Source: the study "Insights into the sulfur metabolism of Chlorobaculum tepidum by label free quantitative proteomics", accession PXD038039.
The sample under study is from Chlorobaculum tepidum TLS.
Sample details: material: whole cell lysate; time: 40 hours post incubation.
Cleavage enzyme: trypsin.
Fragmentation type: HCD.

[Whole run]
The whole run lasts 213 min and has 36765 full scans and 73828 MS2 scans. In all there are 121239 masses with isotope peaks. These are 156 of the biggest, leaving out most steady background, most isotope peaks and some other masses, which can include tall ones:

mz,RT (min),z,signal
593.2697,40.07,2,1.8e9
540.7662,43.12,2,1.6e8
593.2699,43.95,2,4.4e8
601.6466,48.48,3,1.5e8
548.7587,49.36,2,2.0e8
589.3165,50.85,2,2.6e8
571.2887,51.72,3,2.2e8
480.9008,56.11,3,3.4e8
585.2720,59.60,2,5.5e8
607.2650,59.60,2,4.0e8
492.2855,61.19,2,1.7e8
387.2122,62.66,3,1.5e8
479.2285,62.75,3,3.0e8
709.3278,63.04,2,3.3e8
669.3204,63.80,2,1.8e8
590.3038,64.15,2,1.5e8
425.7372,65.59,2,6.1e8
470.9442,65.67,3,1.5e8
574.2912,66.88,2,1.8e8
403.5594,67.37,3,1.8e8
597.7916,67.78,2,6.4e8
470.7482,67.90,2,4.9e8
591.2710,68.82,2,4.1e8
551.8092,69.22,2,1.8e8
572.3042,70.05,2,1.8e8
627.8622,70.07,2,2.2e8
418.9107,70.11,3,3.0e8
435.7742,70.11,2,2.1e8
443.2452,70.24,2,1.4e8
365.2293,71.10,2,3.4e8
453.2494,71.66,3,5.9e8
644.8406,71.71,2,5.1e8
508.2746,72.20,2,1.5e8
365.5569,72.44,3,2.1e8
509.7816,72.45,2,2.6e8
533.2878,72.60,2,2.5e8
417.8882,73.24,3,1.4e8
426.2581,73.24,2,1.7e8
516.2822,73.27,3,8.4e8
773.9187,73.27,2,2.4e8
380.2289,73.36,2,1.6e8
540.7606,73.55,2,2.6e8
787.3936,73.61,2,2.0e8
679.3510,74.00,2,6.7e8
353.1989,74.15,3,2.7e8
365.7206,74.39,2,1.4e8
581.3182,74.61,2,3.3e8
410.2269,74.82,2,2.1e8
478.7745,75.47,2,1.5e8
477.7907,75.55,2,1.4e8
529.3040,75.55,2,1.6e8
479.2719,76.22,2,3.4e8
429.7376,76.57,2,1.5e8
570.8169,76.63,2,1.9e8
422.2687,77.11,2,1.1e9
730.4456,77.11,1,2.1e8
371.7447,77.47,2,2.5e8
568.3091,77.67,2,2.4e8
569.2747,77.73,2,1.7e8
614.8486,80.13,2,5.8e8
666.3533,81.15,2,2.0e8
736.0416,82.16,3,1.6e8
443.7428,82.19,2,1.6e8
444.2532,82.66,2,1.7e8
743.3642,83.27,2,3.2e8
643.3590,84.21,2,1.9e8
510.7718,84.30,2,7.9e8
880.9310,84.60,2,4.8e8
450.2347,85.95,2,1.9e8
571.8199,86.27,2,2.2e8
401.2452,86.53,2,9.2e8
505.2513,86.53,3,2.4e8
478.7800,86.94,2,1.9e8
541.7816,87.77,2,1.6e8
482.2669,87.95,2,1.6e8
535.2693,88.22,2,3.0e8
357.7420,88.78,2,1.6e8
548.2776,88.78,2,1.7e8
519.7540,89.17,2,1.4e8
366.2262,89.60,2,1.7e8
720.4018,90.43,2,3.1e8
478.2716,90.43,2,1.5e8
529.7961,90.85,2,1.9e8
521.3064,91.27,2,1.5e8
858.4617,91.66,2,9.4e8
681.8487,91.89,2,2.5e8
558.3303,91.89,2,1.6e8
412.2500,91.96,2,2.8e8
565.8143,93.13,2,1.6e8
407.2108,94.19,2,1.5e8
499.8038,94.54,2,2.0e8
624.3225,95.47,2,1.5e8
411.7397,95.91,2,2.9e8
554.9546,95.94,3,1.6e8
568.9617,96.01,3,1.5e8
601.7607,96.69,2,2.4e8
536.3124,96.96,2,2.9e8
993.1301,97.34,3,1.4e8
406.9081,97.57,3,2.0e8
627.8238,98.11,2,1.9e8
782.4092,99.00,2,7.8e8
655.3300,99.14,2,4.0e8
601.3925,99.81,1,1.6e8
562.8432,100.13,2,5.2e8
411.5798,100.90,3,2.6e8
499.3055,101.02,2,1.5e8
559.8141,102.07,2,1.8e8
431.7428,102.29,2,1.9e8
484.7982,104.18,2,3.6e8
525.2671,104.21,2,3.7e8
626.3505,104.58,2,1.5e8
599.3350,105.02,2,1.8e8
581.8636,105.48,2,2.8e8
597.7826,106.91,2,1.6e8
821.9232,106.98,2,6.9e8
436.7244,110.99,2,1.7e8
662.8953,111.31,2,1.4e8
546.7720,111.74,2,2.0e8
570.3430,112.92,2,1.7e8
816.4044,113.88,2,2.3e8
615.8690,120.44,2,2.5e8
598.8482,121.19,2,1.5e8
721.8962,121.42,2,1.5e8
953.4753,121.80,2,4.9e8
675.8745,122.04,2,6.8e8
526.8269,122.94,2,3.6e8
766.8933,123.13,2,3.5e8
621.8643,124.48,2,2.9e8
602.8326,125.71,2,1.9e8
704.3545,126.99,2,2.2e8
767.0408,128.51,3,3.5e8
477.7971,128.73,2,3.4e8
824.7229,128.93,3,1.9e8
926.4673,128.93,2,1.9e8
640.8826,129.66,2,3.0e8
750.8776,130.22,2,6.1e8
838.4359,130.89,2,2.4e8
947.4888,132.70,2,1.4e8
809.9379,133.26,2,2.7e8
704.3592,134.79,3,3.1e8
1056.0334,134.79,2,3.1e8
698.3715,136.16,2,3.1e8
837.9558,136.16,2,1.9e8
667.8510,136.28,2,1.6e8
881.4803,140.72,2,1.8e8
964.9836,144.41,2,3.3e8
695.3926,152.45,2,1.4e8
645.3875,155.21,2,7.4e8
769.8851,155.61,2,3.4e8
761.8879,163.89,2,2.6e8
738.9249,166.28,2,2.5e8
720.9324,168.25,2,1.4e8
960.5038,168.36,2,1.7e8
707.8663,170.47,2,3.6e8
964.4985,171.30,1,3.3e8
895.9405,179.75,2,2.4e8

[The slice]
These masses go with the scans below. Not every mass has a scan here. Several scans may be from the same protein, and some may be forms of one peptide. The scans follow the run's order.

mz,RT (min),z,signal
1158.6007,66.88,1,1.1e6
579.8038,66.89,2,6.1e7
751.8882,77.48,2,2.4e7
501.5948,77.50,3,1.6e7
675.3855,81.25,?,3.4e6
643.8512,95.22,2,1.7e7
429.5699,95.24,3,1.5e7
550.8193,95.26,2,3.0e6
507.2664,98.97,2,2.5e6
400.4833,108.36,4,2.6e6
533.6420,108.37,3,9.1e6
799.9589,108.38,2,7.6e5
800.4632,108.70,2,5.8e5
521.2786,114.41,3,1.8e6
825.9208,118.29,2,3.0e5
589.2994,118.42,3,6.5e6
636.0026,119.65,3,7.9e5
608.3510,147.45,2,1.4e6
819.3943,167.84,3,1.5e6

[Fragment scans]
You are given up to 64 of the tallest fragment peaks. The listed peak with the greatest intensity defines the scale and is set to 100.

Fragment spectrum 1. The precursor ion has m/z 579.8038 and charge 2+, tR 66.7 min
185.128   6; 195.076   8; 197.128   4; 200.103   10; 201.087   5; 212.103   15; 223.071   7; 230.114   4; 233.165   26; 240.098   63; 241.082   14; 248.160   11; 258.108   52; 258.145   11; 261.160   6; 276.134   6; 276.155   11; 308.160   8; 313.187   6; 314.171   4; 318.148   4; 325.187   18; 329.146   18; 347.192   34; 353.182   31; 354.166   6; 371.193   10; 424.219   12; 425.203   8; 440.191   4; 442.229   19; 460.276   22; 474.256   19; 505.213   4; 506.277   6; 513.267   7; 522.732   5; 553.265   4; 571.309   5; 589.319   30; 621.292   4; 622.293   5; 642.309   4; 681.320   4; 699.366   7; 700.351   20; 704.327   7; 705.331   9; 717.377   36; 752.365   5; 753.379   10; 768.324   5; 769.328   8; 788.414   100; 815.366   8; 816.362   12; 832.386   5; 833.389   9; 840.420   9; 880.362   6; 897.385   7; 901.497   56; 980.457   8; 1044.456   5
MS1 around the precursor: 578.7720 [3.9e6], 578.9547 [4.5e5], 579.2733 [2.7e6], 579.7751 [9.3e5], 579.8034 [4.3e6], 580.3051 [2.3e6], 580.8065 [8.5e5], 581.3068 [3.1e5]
What each peak is:
- internal IA, 185.128
- internal AQ, 200.103
- internal AE, 201.087
- a2, 230.114
- b2-H2O, 240.098
- b2-NH3, 241.082
- b2, 258.108
- y2-H2O, 258.145
- y2, 276.155
- internal QIA, 313.187
- internal EIA, 314.171
- internal AQE, 329.146
- y3, 347.192
- b3-H2O, 353.182
- b3-NH3, 354.166
- b3, 371.193
- b4-H2O, 424.219
- b4-NH3, 425.203
- b4, 442.229
- y4, 460.276
- y9-H2O²⁺, 506.277
- b5-NH3, 553.265
- y5-H2O, 571.309
- y5, 589.319
- b6-H2O, 681.320
- y6-H2O, 699.366
- y6-NH3, 700.351
- y6, 717.377
- y7, 788.414
- y8, 901.497
Proposed peptides:
  EQIAQEIAEK [firm, 99%]
From: Large ribosomal subunit protein uL10 (rplJ, Q8KG17)

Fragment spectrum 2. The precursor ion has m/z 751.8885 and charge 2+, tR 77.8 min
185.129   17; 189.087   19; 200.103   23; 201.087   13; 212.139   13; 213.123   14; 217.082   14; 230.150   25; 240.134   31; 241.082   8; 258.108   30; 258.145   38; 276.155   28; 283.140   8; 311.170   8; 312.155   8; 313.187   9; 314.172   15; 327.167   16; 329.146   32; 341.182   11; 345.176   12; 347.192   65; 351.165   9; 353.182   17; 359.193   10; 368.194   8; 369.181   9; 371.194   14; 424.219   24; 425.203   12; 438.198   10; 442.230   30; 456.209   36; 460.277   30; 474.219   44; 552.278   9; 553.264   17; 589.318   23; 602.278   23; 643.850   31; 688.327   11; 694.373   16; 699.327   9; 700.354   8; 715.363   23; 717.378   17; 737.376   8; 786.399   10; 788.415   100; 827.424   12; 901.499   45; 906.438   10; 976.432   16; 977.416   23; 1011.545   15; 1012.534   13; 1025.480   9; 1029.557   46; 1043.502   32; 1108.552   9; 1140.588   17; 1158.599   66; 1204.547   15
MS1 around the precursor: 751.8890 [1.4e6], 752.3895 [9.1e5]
Against scan 1, this peptide measures about 344.17 Da heavier. The peaks in common include that scan's y2, y3, y4, y5, y6, y7 and y8. Shifted by that mass: that scan's b2 to 602.278 (b5 here), b3 to 715.363 (b6 here), b4 to 786.399 (b7 here).
What each peak is:
- internal IA, 185.129
- a2, 189.087
- internal AQ, 200.103
- internal AE, 201.087
- internal TK-H2O, 212.139
- b2, 217.082
- internal TK, 230.150
- internal EQ, 258.108
- y2-H2O, 258.145
- y2, 276.155
- internal QIA, 313.187
- internal EIA, 314.172
- b3-H2O, 327.167
- internal AQE, 329.146
- b3, 345.176
- y3, 347.192
- internal EQI-H2O, 353.182
- y6²⁺, 359.193
- internal EQI, 371.194
- internal EQIA, 442.230
- b4-H2O, 456.209
- y4, 460.277
- b4, 474.219
- y5, 589.318
- b5, 602.278
- y11²⁺, 643.850
- y12²⁺, 694.373
- y6-NH3, 700.354
- b6, 715.363
- y6, 717.378
- b7, 786.399
- y7, 788.415
- y8, 901.499
- y9-H2O, 1011.545
- y9-NH3, 1012.534
- b9-H2O, 1025.480
- y9, 1029.557
- b9, 1043.502
- y10-H2O, 1140.588
- y10, 1158.599
Proposed peptides:
  DTKEQIAQEIAEK [firm, 99%]
From: Large ribosomal subunit protein uL10 (rplJ, Q8KG17)

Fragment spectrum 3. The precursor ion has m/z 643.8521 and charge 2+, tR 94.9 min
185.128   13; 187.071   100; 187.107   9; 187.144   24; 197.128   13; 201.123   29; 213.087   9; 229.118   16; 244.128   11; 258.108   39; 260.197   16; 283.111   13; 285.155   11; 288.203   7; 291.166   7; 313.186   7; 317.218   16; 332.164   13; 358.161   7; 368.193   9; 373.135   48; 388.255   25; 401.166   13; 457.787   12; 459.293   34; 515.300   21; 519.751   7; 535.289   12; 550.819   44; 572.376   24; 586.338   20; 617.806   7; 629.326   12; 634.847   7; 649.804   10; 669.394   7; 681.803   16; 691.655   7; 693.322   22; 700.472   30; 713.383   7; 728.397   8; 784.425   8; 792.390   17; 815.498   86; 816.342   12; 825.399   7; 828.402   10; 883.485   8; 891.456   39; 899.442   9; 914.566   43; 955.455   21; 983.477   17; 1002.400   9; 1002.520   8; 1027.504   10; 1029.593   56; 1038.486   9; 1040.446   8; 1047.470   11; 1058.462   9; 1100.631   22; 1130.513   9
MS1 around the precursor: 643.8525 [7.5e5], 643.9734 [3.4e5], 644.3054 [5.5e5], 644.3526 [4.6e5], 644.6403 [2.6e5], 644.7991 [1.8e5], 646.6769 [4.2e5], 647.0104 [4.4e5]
What each peak is:
- b2, 187.071
- internal DK, 244.128
- b3, 258.108
- y2, 260.197
- internal LAAG, 313.186
- y3, 317.218
- b4, 373.135
- y4, 388.255
- internal ADVD, 401.166
- y9²⁺, 457.787
- y5, 459.293
- y10²⁺, 515.300
- y11²⁺, 550.819
- y6, 572.376
- y12²⁺, 586.338
- prec-H2O²⁺, 634.847
- y7, 700.472
- y8, 815.498
- b8, 828.402
- b9, 899.442
- y9, 914.566
- b11, 1027.504
- y10, 1029.593
- y11, 1100.631
Proposed peptides:
  DAADVDKLAAGLK [firm, 99%]
From: Large ribosomal subunit protein uL10 (rplJ, Q8KG17)
Further peaks fit a co-eluting peptide: ALM(ox)YVEEM(ox)LR/2 at m/z 643.81, with b2 185.128, y2 288.203, b3 332.164, y5 693.322, y6 792.390, y7 955.455

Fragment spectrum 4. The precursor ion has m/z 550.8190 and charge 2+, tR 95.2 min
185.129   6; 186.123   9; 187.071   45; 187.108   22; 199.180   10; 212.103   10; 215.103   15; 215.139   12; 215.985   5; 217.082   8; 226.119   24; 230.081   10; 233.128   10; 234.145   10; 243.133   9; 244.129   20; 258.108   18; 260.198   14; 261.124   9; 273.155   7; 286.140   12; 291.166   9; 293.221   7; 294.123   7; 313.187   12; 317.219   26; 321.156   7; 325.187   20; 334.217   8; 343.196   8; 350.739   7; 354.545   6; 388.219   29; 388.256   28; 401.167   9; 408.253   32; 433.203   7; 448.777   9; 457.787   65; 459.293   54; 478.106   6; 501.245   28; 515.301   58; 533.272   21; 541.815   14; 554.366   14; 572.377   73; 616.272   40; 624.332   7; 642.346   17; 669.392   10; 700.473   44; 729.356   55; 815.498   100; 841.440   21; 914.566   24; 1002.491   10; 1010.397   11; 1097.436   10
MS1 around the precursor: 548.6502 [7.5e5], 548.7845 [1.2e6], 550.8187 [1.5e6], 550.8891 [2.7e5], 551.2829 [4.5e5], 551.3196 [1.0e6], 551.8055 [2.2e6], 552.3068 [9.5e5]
Compared with scan 3, the neutral mass is about 186.07 Da lighter. Recurring here: scan 3's y4, y5, y6, y7, y8, y9, y9²⁺ and y10²⁺. Moved by the same mass: scan 3's b4 to 187.071 (b2 here), b8 to 642.346 (b6 here), b11 to 841.440 (b9 here).
What each peak is:
- internal LA, 185.129
- b2, 187.071
- internal DV-CO, 187.108
- internal DV, 215.103
- internal DK, 244.129
- y2, 260.198
- b3, 286.140
- internal LAAG, 313.187
- y3, 317.219
- internal VDK, 343.196
- y7²⁺, 350.739
- y4, 388.256
- b4, 401.167
- y8²⁺, 408.253
- y9-H2O²⁺, 448.777
- y9²⁺, 457.787
- y5, 459.293
- y10²⁺, 515.301
- prec-H2O²⁺, 541.815
- y6, 572.377
- b6-H2O, 624.332
- b6, 642.346
- y7, 700.473
- y8, 815.498
- b9, 841.440
- y9, 914.566
Proposed peptides:
  ADVDKLAAGLK [firm, 99%]
From: Large ribosomal subunit protein uL10 (rplJ, Q8KG17)

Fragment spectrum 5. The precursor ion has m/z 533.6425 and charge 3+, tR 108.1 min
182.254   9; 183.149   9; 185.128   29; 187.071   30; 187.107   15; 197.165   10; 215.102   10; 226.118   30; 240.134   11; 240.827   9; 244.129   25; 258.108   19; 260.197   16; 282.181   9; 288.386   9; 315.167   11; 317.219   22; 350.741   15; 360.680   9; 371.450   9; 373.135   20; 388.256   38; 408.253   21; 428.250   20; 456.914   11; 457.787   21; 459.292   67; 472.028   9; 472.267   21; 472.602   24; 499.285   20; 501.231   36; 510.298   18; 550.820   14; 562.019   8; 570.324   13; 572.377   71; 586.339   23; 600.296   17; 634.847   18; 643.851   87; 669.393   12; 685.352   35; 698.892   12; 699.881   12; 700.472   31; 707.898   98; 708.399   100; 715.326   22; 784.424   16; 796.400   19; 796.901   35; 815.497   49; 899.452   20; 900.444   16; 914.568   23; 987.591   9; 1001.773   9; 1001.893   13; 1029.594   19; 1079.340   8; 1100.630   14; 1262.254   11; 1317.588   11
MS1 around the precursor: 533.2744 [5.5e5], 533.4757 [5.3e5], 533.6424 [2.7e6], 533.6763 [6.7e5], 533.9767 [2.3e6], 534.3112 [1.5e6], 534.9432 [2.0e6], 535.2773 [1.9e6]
Against scan 3, this peptide measures about 312.22 Da heavier. Shared peaks include that scan's y7, y8, y9, y9²⁺, y10, y11, y11²⁺ and y12²⁺. Moved by the same mass: that scan's b2 to 499.285 (b5 here), b3 to 570.324 (b6 here), b4 to 685.352 (b7 here).
What each peak is:
- b2, 185.128
- internal DA, 187.071
- internal DV-CO, 187.107
- internal DV, 215.102
- internal KD, 244.129
- internal DAA, 258.108
- y2, 260.197
- internal KDA, 315.167
- y3, 317.219
- y7²⁺, 350.741
- internal DAAD, 373.135
- y4, 388.256
- y8²⁺, 408.253
- b4, 428.250
- y9²⁺, 457.787
- y5, 459.292
- y14³⁺, 472.267
- y14³⁺ 13C, 472.602
- b5, 499.285
- y11²⁺, 550.820
- b6, 570.324
- y6, 572.377
- y12²⁺, 586.339
- y13-H2O²⁺, 634.847
- y13²⁺, 643.851
- b7, 685.352
- y14-H2O²⁺, 698.892
- y7, 700.472
- y14²⁺, 707.898
- y14²⁺ 13C, 708.399
- b8, 784.424
- y8, 815.497
- b9, 899.452
- y9, 914.568
- y10, 1029.594
- y11, 1100.630
Proposed peptides:
  ALKDAADVDKLAAGLK [firm, 99%]
From: Large ribosomal subunit protein uL10 (rplJ, Q8KG17)

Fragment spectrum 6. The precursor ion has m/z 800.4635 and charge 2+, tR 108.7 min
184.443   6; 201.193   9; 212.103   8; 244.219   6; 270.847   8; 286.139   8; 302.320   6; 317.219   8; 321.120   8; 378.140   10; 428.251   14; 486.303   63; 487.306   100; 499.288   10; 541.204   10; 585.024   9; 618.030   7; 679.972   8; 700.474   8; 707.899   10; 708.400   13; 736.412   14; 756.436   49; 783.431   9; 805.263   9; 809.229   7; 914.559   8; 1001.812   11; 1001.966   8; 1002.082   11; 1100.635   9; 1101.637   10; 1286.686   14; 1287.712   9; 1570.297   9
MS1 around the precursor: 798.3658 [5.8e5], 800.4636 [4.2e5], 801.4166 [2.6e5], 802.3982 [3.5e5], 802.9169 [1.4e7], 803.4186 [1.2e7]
What each peak is:
- y3, 317.219
- b4, 428.251
- b5, 499.288
- y7, 700.474
- y14²⁺, 707.899
- y14²⁺ 13C, 708.400
- y9, 914.559
- y11, 1100.635
- y11 13C, 1101.637
- y13, 1286.686
Proposed peptides:
  ALKDAADVDKLAAGLK via the M+1 peak [good, 90%]
From: Large ribosomal subunit protein uL10 (rplJ, Q8KG17)

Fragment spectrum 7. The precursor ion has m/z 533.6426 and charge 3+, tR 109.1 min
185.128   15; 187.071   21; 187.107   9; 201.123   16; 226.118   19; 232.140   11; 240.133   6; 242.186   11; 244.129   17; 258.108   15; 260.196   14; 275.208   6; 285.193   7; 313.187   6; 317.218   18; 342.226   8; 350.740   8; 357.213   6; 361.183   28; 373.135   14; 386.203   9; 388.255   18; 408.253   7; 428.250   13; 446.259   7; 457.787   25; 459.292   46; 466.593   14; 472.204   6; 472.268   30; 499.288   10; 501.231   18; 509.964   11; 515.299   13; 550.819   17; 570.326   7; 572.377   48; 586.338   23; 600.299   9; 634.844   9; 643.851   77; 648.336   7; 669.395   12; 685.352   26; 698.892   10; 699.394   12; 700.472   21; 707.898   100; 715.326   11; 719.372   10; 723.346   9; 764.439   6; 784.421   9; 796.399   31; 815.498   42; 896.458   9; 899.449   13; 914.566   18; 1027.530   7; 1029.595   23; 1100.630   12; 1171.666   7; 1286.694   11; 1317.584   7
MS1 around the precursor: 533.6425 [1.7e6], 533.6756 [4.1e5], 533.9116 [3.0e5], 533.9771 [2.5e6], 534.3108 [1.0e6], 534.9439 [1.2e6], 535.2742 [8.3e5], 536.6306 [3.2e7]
Same precursor as scan 5. Recurring here: that scan's y9²⁺, y10, y11, y11²⁺, y12²⁺, y13²⁺, y14²⁺ and y14³⁺.
What each peak is:
- b2, 185.128
- internal DA, 187.071
- y2-H2O, 242.186
- internal KD, 244.129
- internal DAA, 258.108
- y2, 260.196
- internal LAAG, 313.187
- y3, 317.218
- y7-NH3²⁺, 342.226
- y7²⁺, 350.740
- internal LKD, 357.213
- internal DAAD, 373.135
- internal KDAA, 386.203
- y4, 388.255
- y8²⁺, 408.253
- b4, 428.250
- y9²⁺, 457.787
- y5, 459.292
- y14³⁺, 472.268
- b5, 499.288
- y15³⁺, 509.964
- y10²⁺, 515.299
- y11²⁺, 550.819
- b6, 570.326
- y6, 572.377
- y12²⁺, 586.338
- y13-H2O²⁺, 634.844
- y13²⁺, 643.851
- b7, 685.352
- y14-H2O²⁺, 698.892
- y14-H2O²⁺ 13C, 699.394
- y7, 700.472
- y14²⁺, 707.898
- y15²⁺, 764.439
- b8, 784.421
- y8, 815.498
- b9, 899.449
- y9, 914.566
- y10, 1029.595
- y11, 1100.630
- y12, 1171.666
- y13, 1286.694
Proposed peptides:
  ALKDAADVDKLAAGLK [firm, 99%]
From: Large ribosomal subunit protein uL10 (rplJ, Q8KG17)

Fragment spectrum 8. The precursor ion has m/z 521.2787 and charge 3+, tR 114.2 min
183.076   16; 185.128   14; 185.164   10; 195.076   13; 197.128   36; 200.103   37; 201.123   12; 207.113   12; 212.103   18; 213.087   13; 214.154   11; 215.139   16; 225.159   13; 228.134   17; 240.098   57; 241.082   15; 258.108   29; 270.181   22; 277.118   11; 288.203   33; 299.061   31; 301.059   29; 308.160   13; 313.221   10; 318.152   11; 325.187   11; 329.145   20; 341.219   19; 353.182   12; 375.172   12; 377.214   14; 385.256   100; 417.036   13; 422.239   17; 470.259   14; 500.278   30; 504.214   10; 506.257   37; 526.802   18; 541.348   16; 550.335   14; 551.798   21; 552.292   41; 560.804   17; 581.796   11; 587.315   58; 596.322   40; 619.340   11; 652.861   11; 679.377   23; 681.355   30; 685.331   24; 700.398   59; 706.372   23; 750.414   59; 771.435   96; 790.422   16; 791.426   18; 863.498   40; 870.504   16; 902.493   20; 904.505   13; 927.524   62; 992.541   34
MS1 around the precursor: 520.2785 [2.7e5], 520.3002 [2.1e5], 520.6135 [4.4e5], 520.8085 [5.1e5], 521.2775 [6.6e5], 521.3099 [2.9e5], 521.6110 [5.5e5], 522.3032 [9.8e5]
Against scan 1, this peptide measures about 403.22 Da heavier. Recurring here: that scan's b2. Shifted by that mass: that scan's y2 to 679.377 (y5 here), y3 to 750.414 (y6 here), y4 to 863.498 (y7 here), y5 to 992.541 (y8 here).
What each peak is:
- b2-H2O, 240.098
- b2-NH3, 241.082
- b2, 258.108
- internal AQE, 329.145
- b3-H2O, 353.182
- y3, 422.239
- y4, 550.335
- y9-H2O²⁺, 551.798
- y9-NH3²⁺, 552.292
- y9²⁺, 560.804
- y10-H2O²⁺, 587.315
- y10²⁺, 596.322
- y11²⁺, 652.861
- y5, 679.377
- y6, 750.414
- y7, 863.498
- y8, 992.541
Proposed peptides:
  EQIAQEIAEKFQK [firm, 99%]
From: Large ribosomal subunit protein uL10 (rplJ, Q8KG17)
Further peaks fit a co-eluting peptide: IGVALSDPLR/2 at m/z 520.81, with b3 270.181, y2 288.203, b4 341.219, y3 385.256, y6 700.398, y7 771.435, y8 870.504, y9 927.524

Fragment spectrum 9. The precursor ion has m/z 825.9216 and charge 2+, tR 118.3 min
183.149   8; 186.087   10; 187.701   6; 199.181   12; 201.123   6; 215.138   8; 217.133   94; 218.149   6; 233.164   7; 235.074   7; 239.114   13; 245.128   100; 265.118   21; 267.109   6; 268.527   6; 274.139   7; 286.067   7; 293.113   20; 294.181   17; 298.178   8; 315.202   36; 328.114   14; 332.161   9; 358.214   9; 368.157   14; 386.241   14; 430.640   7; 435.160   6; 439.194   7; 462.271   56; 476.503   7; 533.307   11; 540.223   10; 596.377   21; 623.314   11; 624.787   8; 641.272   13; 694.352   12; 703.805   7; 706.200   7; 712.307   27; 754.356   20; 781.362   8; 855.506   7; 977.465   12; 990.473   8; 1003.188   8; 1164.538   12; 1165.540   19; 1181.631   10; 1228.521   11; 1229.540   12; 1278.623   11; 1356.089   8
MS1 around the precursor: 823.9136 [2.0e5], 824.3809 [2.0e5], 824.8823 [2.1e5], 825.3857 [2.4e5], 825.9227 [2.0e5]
What each peak is:
- y2-NH3, 201.123
- y2, 218.149
- b3, 274.139
- y3-NH3, 298.178
- y3, 315.202
- y4, 386.241
- y6, 596.377
- y12, 1278.623
Proposed peptides:
  TTAVAFAYDDPIAPAK [fair, 80%]
  anything else [speculative, 20%]
From: Large ribosomal subunit protein uL10 (rplJ, Q8KG17), if the peptide is right

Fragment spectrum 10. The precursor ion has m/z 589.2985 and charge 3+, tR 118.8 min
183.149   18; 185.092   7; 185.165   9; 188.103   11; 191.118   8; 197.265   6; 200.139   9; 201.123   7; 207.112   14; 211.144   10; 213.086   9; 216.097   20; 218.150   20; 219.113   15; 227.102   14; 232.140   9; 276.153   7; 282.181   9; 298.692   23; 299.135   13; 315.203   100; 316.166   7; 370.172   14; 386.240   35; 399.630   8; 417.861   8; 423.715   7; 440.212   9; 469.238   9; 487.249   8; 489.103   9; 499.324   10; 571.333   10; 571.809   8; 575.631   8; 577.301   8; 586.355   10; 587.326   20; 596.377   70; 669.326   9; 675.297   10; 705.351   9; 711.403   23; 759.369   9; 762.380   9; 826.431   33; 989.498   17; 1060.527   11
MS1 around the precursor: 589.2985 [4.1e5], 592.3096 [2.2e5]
What each peak is:
- internal PI-CO, 183.149
- internal DP-CO, 185.092
- a2, 188.103
- internal AF-CO, 191.118
- y2-H2O, 200.139
- y2-NH3, 201.123
- internal PI, 211.144
- internal DP, 213.086
- b2, 216.097
- y2, 218.150
- internal AF, 219.113
- internal PIA, 282.181
- y6²⁺, 298.692
- b3-H2O, 299.135
- y3, 315.203
- b4-H2O, 370.172
- y4, 386.240
- b5-H2O, 469.238
- b5, 487.249
- y5, 499.324
- y6, 596.377
- b7, 705.351
- y7, 711.403
- b8-NH3, 759.369
- y8, 826.431
- y9, 989.498
- y10, 1060.527
Proposed peptides:
  NTTAVAFAYDDPIAPAK via the M+1 peak [firm, 99%]
From: Large ribosomal subunit protein uL10 (rplJ, Q8KG17)

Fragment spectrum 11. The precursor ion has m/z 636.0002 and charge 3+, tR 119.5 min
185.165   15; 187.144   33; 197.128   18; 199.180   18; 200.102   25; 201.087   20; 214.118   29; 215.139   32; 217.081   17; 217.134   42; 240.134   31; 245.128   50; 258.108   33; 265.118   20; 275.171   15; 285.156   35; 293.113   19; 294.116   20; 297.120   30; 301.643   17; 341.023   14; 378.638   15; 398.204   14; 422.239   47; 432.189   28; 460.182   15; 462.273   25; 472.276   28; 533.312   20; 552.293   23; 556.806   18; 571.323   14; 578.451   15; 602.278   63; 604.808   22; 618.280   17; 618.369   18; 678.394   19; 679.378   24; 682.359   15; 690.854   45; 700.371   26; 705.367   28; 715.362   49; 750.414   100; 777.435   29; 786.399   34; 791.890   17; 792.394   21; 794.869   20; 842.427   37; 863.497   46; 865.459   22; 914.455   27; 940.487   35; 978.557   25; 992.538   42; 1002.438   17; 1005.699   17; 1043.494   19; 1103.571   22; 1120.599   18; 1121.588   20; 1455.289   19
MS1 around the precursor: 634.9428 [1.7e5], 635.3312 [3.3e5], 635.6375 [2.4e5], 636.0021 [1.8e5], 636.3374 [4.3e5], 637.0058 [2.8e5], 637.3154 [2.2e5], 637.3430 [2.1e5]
Compared with scan 8, this peptide measures about 344.16 Da heavier. Shared peaks include that scan's y3, y5, y6, y7 and y8. Shifted by that mass: that scan's b2 to 602.278 (b5 here).
What each peak is:
- b2, 217.081
- y2, 275.171
- b5²⁺, 301.643
- y3, 422.239
- y4-NH3, 533.312
- y9-NH3²⁺, 552.293
- b5, 602.278
- y5, 679.378
- b6, 715.362
- y6, 750.414
- b7, 786.399
- y7, 863.497
- b8, 914.455
- y8, 992.538
- b9, 1043.494
- y9-NH3, 1103.571
- y9, 1120.599
Proposed peptides:
  DTKEQIAQEIAEKFQK [firm, 99%]
From: Large ribosomal subunit protein uL10 (rplJ, Q8KG17)

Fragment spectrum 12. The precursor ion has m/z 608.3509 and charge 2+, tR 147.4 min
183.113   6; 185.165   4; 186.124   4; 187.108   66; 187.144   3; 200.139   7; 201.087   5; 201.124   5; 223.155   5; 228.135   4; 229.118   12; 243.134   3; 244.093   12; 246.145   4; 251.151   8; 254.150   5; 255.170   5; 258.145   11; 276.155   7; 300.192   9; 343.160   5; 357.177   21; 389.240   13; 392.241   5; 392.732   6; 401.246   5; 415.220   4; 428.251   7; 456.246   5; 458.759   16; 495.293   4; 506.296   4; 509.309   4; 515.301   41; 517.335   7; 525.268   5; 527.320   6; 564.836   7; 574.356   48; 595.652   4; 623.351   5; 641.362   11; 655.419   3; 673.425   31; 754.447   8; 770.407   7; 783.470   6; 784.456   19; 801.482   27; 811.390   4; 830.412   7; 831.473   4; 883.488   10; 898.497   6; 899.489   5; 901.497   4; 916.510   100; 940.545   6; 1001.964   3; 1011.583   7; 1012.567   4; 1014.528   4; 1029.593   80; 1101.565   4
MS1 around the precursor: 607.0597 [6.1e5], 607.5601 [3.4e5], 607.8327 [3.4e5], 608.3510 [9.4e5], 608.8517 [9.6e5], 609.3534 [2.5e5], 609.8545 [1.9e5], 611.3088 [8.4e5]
What each peak is:
- internal GK, 186.124
- b2, 187.108
- internal QV-CO, 200.139
- internal ID-CO, 201.124
- internal QV, 228.135
- internal ID, 229.118
- internal LE, 243.134
- internal DQ, 244.093
- y2-H2O, 258.145
- y2, 276.155
- b3, 300.192
- internal DQV, 343.160
- internal IDQ, 357.177
- y3, 389.240
- y7-H2O²⁺, 392.241
- y7-NH3²⁺, 392.732
- y7²⁺, 401.246
- b4, 415.220
- internal GKLE, 428.251
- internal VIDQ, 456.246
- y8²⁺, 458.759
- y9-H2O²⁺, 506.296
- y9²⁺, 515.301
- y4, 517.335
- b5-H2O, 525.268
- y10²⁺, 564.836
- y5, 574.356
- y6-H2O, 655.419
- y6, 673.425
- y7-H2O, 783.470
- y7-NH3, 784.456
- y7, 801.482
- y8-H2O, 898.497
- y8-NH3, 899.489
- y8, 916.510
- b9, 940.545
- y9-H2O, 1011.583
- y9-NH3, 1012.567
- y9, 1029.593
Proposed peptides:
  SVIDQVGKLEK [firm, 99%]
From: Large ribosomal subunit protein uL10 (rplJ, Q8KG17)

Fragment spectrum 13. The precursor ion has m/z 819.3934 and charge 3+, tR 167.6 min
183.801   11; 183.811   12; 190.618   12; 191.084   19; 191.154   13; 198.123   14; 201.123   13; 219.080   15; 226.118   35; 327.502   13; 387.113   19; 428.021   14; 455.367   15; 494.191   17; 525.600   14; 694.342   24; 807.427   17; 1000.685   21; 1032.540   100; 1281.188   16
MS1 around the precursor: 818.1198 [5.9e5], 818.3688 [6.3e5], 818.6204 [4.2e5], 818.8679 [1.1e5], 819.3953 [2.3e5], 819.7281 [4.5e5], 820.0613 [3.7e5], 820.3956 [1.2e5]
What each peak is:
- a2, 191.084
- internal PQ-CO, 198.123
- internal SI, 201.123
- b2, 219.080
- internal PQ, 226.118
- y6, 694.342
- y7, 807.427
- y9, 1032.540
Proposed peptides:
  M(ox)ASIDGQVFGSDSLPQLSEMLSK [tentative, 60%]
  anything else [tentative, 40%]
From: Large ribosomal subunit protein uL10 (rplJ, Q8KG17), if the peptide is right

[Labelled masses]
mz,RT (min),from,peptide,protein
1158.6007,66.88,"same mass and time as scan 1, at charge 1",EQIAQEIAEK,rplJ
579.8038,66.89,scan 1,EQIAQEIAEK,rplJ
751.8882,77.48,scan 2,DTKEQIAQEIAEK,rplJ
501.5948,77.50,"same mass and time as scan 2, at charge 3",DTKEQIAQEIAEK,rplJ
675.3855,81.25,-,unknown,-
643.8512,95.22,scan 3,DAADVDKLAAGLK,rplJ
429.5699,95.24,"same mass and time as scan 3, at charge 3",DAADVDKLAAGLK,rplJ
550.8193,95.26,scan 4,ADVDKLAAGLK,rplJ
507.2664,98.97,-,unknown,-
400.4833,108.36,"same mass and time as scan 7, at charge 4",ALKDAADVDKLAAGLK,rplJ
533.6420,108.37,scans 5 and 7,ALKDAADVDKLAAGLK,rplJ
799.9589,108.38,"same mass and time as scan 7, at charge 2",ALKDAADVDKLAAGLK,rplJ
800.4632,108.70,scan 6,ALKDAADVDKLAAGLK via the M+1 peak,rplJ
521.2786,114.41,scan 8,EQIAQEIAEKFQK,rplJ
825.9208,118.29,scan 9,TTAVAFAYDDPIAPAK (uncertain),"rplJ, if the peptide is right"
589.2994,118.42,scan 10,NTTAVAFAYDDPIAPAK via the M+1 peak,rplJ
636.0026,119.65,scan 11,DTKEQIAQEIAEKFQK,rplJ
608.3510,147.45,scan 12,SVIDQVGKLEK,rplJ
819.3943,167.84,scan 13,M(ox)ASIDGQVFGSDSLPQLSEMLSK (uncertain),"rplJ, if the peptide is right"

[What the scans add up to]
- Scans 1, 2, 3, 4, 5, 6, 7, 8, 10, 11 and 12: 9 peptides of Large ribosomal subunit protein uL10 (rplJ, Q8KG17). These scans cover residues 5-20, 62-94 and 163-173 of its 173 residues. Scans 9 and 13 may belong here too.